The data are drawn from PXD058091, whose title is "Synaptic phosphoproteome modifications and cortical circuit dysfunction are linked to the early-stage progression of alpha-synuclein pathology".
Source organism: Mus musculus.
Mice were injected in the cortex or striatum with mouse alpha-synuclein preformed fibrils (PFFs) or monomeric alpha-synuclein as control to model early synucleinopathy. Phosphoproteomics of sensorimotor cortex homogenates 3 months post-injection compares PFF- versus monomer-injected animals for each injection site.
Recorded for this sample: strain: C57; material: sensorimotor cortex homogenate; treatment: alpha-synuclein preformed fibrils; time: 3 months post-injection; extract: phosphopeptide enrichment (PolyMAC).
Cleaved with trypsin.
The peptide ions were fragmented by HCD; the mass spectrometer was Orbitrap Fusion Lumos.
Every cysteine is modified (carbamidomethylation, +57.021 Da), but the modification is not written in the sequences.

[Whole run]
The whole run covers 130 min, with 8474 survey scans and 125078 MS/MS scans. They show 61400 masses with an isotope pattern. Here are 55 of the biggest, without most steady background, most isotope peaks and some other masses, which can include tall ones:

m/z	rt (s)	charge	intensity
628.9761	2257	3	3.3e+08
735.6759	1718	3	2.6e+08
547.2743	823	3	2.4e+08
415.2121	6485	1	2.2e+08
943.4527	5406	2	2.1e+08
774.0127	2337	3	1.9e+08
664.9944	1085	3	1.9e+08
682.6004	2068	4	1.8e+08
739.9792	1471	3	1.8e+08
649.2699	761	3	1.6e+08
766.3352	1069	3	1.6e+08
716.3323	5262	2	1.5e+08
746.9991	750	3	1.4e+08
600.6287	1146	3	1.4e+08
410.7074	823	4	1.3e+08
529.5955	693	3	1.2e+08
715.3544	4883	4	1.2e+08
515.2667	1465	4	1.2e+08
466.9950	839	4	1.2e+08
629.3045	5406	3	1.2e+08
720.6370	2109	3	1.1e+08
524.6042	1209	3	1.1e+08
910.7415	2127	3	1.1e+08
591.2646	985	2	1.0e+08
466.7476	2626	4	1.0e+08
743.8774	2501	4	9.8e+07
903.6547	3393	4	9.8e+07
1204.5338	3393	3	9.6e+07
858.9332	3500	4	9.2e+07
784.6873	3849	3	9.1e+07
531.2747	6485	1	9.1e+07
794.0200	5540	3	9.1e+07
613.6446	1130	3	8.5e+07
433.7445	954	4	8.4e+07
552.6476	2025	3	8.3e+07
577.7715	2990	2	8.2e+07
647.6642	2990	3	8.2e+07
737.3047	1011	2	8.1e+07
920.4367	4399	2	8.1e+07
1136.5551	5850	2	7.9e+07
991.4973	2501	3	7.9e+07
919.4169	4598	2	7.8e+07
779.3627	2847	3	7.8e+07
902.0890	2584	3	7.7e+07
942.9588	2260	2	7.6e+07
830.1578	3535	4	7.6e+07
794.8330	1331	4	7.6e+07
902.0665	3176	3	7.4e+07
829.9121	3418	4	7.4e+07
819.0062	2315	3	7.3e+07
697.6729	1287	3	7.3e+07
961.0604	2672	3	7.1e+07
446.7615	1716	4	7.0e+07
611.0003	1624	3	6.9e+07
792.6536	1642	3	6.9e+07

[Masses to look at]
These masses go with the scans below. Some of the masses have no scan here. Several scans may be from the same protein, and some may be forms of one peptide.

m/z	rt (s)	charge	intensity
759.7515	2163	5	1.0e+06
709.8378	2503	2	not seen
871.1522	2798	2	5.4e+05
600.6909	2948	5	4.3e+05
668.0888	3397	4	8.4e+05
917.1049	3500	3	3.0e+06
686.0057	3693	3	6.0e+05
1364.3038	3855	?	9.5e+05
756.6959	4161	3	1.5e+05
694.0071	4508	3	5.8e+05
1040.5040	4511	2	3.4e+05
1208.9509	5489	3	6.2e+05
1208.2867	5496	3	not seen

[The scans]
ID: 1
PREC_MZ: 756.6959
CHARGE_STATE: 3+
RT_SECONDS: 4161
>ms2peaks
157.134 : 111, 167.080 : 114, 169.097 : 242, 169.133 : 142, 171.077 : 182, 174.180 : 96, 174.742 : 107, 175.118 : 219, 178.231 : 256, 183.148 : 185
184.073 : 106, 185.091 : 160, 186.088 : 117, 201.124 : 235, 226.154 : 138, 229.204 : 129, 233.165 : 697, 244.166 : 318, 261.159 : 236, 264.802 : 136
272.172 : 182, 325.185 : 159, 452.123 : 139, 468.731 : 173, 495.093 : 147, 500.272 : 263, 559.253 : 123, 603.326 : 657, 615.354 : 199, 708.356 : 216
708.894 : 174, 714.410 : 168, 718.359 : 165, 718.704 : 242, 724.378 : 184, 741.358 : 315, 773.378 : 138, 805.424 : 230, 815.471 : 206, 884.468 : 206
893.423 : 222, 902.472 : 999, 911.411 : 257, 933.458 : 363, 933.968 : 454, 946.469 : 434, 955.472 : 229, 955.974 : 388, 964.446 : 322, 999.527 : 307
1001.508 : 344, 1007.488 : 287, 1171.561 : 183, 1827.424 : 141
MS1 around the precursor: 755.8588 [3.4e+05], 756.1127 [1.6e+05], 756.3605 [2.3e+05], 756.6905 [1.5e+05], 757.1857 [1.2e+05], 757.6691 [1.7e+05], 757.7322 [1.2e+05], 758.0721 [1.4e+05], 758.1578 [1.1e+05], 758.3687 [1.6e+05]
Annotated peaks:
175.118 → y(1)+
233.165 → a(2)+
261.159 → b(2)+
272.172 → y(2)+
500.272 → y(9)++
603.326 → y(5)+
805.424 → y(7)+
884.468 → y(8)-H2O+
902.472 → y(8)+
955.472 → y(18)-H3PO4++
955.974 → y(18)-H3PO4++ iso1
999.527 → y(9)+
1001.508 → b(9)+
Likeliest peptide: IFPDRLSGDTS(ph)PPTTPSFPR
Confidence in the match: fair, 70%
Close rivals: IFPDRLSGDT(ph)SPPTTPSFPR (speculative, 15%)
Positional isomers that this scan does not fully resolve.

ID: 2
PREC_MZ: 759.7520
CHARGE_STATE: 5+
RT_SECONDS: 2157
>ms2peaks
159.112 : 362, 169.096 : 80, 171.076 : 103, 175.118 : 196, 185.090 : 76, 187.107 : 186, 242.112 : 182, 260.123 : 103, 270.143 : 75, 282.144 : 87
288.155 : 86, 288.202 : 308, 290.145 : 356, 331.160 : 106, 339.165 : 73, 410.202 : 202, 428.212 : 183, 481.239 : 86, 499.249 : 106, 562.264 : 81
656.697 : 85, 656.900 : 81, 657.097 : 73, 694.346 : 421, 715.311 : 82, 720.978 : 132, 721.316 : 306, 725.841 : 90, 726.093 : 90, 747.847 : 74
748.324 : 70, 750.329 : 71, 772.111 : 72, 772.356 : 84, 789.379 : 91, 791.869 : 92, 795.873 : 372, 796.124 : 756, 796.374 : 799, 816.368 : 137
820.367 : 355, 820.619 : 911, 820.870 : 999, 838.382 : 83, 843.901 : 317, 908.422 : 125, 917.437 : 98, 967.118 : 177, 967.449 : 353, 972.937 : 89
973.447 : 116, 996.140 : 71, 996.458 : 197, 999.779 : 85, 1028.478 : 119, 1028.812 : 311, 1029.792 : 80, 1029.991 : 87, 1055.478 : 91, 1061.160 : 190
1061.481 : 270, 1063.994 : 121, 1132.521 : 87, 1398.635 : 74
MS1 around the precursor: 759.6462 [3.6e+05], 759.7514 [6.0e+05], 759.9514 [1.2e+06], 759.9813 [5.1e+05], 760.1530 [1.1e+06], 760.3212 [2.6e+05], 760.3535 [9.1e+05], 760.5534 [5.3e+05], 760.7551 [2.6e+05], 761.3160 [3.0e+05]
Annotated peaks:
159.112 → a(2)+
169.096 → b(2)-H2O+
175.118 → y(1)+
187.107 → b(2)+
242.112 → internal-PSG
260.123 → internal-TSA
270.143 → b(3)-H2O+
288.155 → b(3)+
290.145 → y(2)+
331.160 → internal-TSAA
339.165 → y(6)++
428.212 → b(5)-H2O+
499.249 → b(6)-H2O+
694.346 → y(13)++
748.324 → b(15)-H2O++
843.901 → y(16)++
908.422 → y(17)++
972.937 → y(18)++
973.447 → y(18)++ iso1
1061.481 → y(10)+
1063.994 → y(20)-H2O++
1132.521 → y(21)-H2O++
Likeliest peptide: SVTSAAPPS(ph)PATTHQHSLEEPSN(deam)GIRESAPSGKDDR
Confidence in the match: good, 90%

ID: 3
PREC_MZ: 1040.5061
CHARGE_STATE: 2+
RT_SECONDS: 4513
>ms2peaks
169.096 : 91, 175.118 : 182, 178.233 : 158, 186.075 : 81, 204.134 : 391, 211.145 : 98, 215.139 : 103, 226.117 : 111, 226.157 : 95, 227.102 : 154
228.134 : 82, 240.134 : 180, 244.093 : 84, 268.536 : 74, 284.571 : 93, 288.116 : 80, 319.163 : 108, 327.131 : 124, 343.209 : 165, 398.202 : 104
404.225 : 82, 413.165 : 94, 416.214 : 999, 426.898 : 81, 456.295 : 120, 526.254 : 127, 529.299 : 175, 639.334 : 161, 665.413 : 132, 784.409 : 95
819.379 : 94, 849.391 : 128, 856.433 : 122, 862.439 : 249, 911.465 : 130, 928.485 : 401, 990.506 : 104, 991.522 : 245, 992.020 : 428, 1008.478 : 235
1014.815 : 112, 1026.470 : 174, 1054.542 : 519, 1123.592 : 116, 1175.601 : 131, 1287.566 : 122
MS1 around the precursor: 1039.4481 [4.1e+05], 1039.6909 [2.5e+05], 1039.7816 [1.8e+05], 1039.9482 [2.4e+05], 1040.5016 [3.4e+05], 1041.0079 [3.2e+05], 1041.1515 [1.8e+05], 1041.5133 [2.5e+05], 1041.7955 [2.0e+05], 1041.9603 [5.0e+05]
Annotated peaks:
204.134 → y(2)+
211.145 → internal-LP
227.102 → internal-PE
240.134 → b(2)-NH3+
244.093 → internal-EN
319.163 → y(3)+
398.202 → y(4)-H2O+
404.225 → b(3)+
413.165 → internal-PEGE
416.214 → y(4)+
526.254 → internal-PEGEL
529.299 → y(5)+
639.334 → internal-PEGELL
928.485 → b(8)-H3PO4+
991.522 → precursor-H3PO4++
992.020 → precursor-H3PO4++ iso1
1026.470 → b(8)+
1054.542 → y(10)+
Likeliest peptide: KQFS(ph)LENVPEGELLPDGK
Confidence in the match: good, 90%

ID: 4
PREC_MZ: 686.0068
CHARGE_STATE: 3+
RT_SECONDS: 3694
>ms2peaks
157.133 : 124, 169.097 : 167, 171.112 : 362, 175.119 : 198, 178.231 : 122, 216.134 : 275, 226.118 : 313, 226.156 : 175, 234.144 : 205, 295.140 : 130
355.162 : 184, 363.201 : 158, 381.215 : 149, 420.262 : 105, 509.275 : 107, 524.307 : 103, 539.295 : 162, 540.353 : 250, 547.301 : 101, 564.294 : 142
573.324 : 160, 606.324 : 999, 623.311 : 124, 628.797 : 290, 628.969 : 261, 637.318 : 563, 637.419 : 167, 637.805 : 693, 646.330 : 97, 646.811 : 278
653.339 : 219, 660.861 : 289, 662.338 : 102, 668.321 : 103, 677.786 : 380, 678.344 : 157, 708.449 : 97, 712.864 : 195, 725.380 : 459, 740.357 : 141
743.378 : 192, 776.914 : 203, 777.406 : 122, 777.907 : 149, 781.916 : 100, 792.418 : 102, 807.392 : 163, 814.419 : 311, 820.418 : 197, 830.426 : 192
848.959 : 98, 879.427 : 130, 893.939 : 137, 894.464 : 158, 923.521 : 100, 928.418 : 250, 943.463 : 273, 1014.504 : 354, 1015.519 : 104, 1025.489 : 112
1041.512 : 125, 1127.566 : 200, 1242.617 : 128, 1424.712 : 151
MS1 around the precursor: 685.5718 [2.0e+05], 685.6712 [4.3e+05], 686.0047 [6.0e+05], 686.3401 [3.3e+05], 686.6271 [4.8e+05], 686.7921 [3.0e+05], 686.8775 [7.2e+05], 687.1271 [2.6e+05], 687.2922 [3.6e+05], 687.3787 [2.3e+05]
Annotated peaks:
171.112 → b(2)+
216.134 → y(2)-H2O+
226.118 → internal-PQ
234.144 → y(2)+
363.201 → y(3)-H2O+
381.215 → y(3)+
509.275 → y(4)+
564.294 → y(10)++
606.324 → y(5)+
628.969 → y(16)+++
678.344 → y(12)++
712.864 → y(13)-H3PO4++
725.380 → y(6)-H2O+
743.378 → y(6)+
776.914 → y(14)-H3PO4++
814.419 → y(7)+
820.418 → y(15)-H3PO4++
830.426 → b(8)-H3PO4+
928.418 → b(8)+
943.463 → y(8)+
1014.504 → y(9)+
1041.512 → b(9)+
1127.566 → y(10)+
1242.617 → y(11)+
1424.712 → y(13)-H3PO4+
Likeliest peptide: AVFSKS(ph)LDIAEAHPQFSK as its M+1 isotope
Confidence in the match: firm, 98%

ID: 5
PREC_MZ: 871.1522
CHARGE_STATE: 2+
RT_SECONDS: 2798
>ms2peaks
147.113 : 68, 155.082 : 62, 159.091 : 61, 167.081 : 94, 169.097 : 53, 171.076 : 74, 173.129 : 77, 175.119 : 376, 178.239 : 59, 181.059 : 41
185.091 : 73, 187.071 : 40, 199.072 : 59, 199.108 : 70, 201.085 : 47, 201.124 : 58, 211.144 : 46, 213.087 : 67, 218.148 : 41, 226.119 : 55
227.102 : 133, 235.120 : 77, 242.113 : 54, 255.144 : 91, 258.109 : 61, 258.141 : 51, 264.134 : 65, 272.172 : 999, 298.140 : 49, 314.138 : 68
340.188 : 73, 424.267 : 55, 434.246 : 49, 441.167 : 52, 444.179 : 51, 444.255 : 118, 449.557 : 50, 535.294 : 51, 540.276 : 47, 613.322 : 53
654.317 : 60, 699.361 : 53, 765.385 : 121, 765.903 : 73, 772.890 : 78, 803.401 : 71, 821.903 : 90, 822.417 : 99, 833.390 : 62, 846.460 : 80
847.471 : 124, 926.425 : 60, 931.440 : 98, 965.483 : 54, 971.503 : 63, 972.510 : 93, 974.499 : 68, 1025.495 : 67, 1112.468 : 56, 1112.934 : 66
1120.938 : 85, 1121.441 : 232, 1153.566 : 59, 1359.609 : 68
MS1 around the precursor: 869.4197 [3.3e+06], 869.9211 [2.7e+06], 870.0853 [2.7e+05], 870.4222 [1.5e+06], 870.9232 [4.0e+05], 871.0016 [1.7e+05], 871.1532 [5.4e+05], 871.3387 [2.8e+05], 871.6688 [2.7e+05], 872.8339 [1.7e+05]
Annotated peaks: no ion series assigned
Likeliest peptide: no confident match

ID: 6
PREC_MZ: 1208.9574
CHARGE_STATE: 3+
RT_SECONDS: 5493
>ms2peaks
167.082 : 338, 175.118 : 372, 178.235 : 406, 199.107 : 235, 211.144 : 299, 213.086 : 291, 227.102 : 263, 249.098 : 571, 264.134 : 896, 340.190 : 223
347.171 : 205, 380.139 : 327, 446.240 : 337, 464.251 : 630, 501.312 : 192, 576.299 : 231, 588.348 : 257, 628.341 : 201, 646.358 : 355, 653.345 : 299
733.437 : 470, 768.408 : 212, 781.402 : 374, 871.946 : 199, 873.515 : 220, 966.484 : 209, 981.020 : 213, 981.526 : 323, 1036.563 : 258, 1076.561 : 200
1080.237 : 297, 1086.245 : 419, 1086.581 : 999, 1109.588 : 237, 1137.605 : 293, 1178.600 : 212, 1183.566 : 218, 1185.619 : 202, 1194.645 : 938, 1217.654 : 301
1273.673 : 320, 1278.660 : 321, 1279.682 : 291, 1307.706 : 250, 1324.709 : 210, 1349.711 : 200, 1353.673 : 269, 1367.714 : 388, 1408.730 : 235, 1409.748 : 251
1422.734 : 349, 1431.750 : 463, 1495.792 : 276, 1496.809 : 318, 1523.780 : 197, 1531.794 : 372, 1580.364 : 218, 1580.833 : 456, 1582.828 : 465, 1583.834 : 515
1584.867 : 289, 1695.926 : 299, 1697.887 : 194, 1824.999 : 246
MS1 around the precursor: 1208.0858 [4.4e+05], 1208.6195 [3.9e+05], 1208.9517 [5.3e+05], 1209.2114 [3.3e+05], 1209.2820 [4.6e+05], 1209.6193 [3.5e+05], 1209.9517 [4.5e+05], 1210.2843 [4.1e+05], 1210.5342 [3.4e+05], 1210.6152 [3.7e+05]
Annotated peaks:
175.118 → y(1)+
464.251 → b(5)-H2O+
501.312 → y(4)+
588.348 → y(5)+
873.515 → y(8)+
981.526 → y(18)++
1036.563 → y(9)+
1086.581 → y(20)++
1137.605 → y(10)+
1194.645 → y(11)+
1273.673 → y(24)++
1307.706 → y(12)+
1422.734 → y(27)-H3PO4++
1495.792 → y(14)+
1582.828 → y(15)+
1583.834 → y(15)+ iso1
1695.926 → y(16)+
1824.999 → y(17)+
Likeliest peptide: VTSPPTVQS(ph)TISSSPIHQ(deam)LSSTIGTYATLSPTKR as its M+1 isotope
Confidence in the match: tentative, 50%
Close rivals: VTSPPTVQSTISSS(ph)PIHQLSSTIGTYATLSPTKR as its M+2 isotope (speculative, 10%); VTS(ph)PPTVQSTISSSPIHQLSSTIGTYATLSPTKR as its M+2 isotope (speculative, 5%); VTSPPTVQSTISS(ph)SPIHQLSSTIGTYATLSPTKR as its M+2 isotope (speculative, 5%)

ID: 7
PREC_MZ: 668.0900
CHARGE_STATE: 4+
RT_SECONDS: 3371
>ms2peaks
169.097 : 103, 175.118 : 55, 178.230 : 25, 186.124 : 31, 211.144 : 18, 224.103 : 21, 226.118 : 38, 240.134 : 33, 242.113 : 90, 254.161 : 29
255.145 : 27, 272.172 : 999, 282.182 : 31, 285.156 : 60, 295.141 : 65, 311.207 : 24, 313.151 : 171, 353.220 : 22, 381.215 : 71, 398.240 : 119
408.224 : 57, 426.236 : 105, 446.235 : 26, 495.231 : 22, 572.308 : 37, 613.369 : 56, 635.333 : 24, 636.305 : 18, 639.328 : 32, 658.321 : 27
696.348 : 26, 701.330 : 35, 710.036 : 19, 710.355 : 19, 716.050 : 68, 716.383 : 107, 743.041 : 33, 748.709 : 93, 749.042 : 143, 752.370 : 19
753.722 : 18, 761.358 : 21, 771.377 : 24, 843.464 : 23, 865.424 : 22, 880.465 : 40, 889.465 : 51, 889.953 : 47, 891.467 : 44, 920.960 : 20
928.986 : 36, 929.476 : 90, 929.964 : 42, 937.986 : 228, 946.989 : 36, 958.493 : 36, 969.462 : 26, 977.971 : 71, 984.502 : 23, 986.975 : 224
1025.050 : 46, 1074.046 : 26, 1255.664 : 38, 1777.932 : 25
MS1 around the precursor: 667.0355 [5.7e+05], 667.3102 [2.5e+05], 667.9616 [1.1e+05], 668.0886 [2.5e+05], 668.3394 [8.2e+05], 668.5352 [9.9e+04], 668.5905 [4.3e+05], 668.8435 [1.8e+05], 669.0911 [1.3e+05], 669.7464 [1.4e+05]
Annotated peaks:
169.097 → internal-PA
175.118 → y(1)+
211.144 → internal-LP
224.103 → b(3)-H2O+
226.118 → internal-GPA
242.113 → b(3)+
254.161 → y(2)-H2O+
255.145 → y(2)-NH3+
272.172 → y(2)+
282.182 → internal-PAL
285.156 → a(4)+
295.141 → b(4)-H2O+
313.151 → b(4)+
398.240 → a(5)+
408.224 → b(5)-H2O+
426.236 → b(5)+
748.709 → y(20)+++
749.042 → y(20)+++ iso1
843.464 → y(7)+
958.493 → y(8)+
1025.050 → y(19)-H3PO4++
1074.046 → y(19)++
1255.664 → y(11)+
Likeliest peptide: SGPALPPEGTLARS(ph)PSIDSIQKDPR
Confidence in the match: fair, 70%
Close rivals: SGPALPPEGT(ph)LARSPSIDSIQKDPR (speculative, 10%); SGPALPPEGTLARSPS(ph)IDSIQKDPR (speculative, 5%)
Positional isomers that this scan does not fully resolve.

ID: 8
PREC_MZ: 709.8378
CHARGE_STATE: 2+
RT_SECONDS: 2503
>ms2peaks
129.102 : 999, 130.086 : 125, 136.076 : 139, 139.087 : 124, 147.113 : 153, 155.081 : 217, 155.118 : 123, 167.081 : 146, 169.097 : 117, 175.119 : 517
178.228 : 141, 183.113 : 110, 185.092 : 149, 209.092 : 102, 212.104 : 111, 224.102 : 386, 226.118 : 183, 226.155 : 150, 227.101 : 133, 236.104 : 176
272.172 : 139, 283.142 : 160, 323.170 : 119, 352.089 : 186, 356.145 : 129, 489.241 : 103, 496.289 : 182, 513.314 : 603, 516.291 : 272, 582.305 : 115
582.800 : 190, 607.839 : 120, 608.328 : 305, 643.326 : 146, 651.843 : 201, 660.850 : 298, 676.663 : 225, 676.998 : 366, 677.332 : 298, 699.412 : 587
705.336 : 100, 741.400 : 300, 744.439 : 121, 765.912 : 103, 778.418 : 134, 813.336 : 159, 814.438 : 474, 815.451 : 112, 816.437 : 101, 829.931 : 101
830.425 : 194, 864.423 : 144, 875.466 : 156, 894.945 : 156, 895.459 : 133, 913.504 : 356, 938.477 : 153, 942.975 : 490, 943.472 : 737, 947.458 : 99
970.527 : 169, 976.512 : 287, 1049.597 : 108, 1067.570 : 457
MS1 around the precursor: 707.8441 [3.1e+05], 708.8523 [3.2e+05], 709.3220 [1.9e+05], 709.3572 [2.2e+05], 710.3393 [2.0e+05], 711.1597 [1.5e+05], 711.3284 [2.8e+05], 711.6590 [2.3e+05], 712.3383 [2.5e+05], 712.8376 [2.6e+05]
Annotated peaks:
167.081 → b(2)-H2O+
175.119 → y(1)+
185.092 → b(2)+
352.089 → b(3)+
496.289 → y(4)-NH3+
513.314 → y(4)+
660.850 → precursor-H3PO4++
699.412 → y(6)+
814.438 → y(7)+
913.504 → y(8)+
970.527 → y(9)+
1067.570 → y(10)+
Likeliest peptide: PSS(ph)PGVDSVPLQR
Confidence in the match: good, 95%

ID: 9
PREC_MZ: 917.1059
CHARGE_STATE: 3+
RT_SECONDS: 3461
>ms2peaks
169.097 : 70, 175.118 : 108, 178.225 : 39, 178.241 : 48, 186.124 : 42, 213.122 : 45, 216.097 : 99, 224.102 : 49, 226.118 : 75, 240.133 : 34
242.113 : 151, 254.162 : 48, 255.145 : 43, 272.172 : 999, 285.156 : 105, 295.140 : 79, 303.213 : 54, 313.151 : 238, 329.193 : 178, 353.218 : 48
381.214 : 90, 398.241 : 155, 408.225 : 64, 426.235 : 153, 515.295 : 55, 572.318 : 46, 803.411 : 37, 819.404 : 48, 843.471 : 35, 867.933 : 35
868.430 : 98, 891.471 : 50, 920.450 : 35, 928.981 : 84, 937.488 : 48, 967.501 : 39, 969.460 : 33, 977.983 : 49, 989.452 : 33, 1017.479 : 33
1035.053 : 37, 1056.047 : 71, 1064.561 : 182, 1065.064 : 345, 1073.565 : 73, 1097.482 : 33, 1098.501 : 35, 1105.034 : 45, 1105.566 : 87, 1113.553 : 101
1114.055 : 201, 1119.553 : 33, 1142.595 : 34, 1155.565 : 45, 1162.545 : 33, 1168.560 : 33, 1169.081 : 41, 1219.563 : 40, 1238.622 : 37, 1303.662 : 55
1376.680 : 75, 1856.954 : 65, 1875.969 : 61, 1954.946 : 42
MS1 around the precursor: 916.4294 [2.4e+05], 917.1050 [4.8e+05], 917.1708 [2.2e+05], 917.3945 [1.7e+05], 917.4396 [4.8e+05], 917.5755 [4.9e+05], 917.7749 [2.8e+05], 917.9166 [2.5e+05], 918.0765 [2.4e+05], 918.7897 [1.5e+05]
Annotated peaks:
175.118 → y(1)+
224.102 → b(3)-H2O+
226.118 → internal-GPA
242.113 → b(3)+
254.162 → y(2)-H2O+
255.145 → y(2)-NH3+
272.172 → y(2)+
285.156 → a(4)+
295.140 → b(4)-H2O+
313.151 → b(4)+
398.241 → a(5)+
408.225 → b(5)-H2O+
426.235 → b(5)+
515.295 → y(4)+
843.471 → y(7)+
1073.565 → b(12)-H2O+
1113.553 → y(20)-H3PO4++
1114.055 → y(20)-H3PO4++ iso1
1162.545 → y(20)++
Likeliest peptide: SGPALPPEGTLARS(ph)PS(ph)IDSIQKDPR
Confidence in the match: tentative, 50%
Close rivals: SGPALPPEGT(ph)LARS(ph)PSIDSIQKDPR (speculative, 25%); SGPALPPEGT(ph)LARSPS(ph)IDSIQKDPR (speculative, 10%)
Positional isomers that this scan does not fully resolve.

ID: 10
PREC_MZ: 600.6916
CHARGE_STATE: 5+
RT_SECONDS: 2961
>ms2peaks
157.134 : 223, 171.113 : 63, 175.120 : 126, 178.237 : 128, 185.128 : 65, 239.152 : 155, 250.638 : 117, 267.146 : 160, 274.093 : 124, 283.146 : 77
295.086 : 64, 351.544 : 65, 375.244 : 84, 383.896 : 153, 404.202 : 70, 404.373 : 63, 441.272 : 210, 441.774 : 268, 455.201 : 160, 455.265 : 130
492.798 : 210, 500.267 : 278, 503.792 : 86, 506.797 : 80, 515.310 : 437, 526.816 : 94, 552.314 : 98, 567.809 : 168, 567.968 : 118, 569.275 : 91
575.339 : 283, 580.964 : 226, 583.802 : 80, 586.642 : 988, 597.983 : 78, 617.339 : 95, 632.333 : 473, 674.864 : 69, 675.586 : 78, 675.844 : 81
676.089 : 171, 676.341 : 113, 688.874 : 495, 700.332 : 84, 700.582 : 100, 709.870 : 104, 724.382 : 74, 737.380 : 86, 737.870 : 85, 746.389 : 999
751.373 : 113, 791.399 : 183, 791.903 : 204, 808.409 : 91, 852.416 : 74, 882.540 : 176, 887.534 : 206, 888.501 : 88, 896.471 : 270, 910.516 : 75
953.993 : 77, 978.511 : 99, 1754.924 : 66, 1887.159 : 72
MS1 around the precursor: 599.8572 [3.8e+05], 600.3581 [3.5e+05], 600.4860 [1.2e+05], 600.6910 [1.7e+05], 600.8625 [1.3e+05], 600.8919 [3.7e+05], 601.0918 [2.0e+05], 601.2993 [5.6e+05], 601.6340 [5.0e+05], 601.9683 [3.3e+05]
Annotated peaks:
157.134 → a(2)+
175.120 → y(1)+
185.128 → b(2)+
250.638 → y(4)++
500.267 → y(4)+
597.983 → y(14)+++
709.870 → y(11)++
791.399 → y(12)++
791.903 → y(12)++ iso1
808.409 → y(19)+++
896.471 → y(14)++
953.993 → y(15)++
Likeliest peptide: ALQS(ph)PEHHIDPIYEDRVYQKPPMR
Confidence in the match: good, 90%

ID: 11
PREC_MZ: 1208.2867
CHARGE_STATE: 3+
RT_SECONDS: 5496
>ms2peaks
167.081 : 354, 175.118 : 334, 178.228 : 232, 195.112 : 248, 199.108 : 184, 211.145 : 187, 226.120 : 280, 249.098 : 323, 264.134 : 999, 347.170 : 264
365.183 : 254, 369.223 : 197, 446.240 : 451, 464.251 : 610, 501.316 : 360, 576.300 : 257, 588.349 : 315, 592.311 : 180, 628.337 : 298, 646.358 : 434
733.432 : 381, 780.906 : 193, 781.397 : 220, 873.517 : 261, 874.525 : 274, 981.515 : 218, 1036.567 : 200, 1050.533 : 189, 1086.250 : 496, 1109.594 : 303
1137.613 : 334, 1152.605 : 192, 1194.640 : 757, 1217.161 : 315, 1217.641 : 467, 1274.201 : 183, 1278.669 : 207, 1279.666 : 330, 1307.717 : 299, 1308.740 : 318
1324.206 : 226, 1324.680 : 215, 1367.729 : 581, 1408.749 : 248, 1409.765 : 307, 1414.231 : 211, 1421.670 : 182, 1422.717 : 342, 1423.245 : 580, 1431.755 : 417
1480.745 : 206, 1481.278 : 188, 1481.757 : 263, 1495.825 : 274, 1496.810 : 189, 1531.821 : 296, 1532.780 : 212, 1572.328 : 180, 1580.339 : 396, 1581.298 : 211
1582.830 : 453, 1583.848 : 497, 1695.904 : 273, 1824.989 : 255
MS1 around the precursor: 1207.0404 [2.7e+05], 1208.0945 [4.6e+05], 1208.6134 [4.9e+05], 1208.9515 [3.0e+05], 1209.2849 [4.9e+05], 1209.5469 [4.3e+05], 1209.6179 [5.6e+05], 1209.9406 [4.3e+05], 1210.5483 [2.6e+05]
Annotated peaks:
175.118 → y(1)+
464.251 → b(5)-H2O+
501.316 → y(4)+
588.349 → y(5)+
873.517 → y(8)+
874.525 → y(8)+ iso1
1036.567 → y(9)+
1137.613 → y(10)+
1194.640 → y(11)+
1307.717 → y(12)+
1408.749 → y(13)+
1495.825 → y(14)+
1582.830 → y(15)+
1695.904 → y(16)+
Likeliest peptide: VTSPPTVQSTISSS(ph)PIHQLSSTIGTYATLSPTKR
Confidence in the match: speculative, 25%
Close rivals: VTS(ph)PPTVQSTISSSPIHQLSSTIGTYATLSPTKR (speculative, 15%); VTSPPTVQSTISS(ph)SPIHQLSSTIGTYATLSPTKR (speculative, 10%); VTSPPTVQSTIS(ph)SSPIHQLSSTIGTYATLSPTKR (speculative, 10%)
Positional isomers that this scan does not fully resolve.

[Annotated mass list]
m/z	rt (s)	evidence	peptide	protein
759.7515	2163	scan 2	SVTSAAPPS(ph)PATTHQHSLEEPSN(deam)GIRESAPSGKDDR	Akap5
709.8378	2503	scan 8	PSS(ph)PGVDSVPLQR	Ctnnd2
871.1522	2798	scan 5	unassigned	-
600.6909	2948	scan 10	ALQS(ph)PEHHIDPIYEDRVYQKPPMR	Ctnnd2
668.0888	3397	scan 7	SGPALPPEGTLARS(ph)PSIDSIQKDPR (site uncertain)	Ctnnd2
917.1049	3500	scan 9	SGPALPPEGTLARS(ph)PS(ph)IDSIQKDPR (site uncertain)	Ctnnd2
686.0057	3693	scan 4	AVFSKS(ph)LDIAEAHPQFSK as its M+1 isotope	Brsk2
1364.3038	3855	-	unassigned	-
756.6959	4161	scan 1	IFPDRLSGDTS(ph)PPTTPSFPR (site uncertain)	L3mbtl3
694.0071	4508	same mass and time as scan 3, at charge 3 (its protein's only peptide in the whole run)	KQFS(ph)LENVPEGELLPDGK	N4bp1 (rests on one peptide)
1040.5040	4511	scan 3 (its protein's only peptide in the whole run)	KQFS(ph)LENVPEGELLPDGK	N4bp1 (rests on one peptide)
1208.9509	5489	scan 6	VTSPPTVQS(ph)TISSSPIHQ(deam)LSSTIGTYATLSPTKR as its M+1 isotope (only a guess)	Ctnnd2, if the peptide is right
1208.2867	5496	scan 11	VTSPPTVQSTISSS(ph)PIHQLSSTIGTYATLSPTKR (only a guess)	Ctnnd2, if the peptide is right

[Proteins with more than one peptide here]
- Scans 7, 8, 9 and 10: 3 peptides of Catenin delta-2 (Ctnnd2, O35927). These scans cover residues 409-432, 456-468 and 516-540 of its 1247 residues. Scans 6 and 11 may belong here too.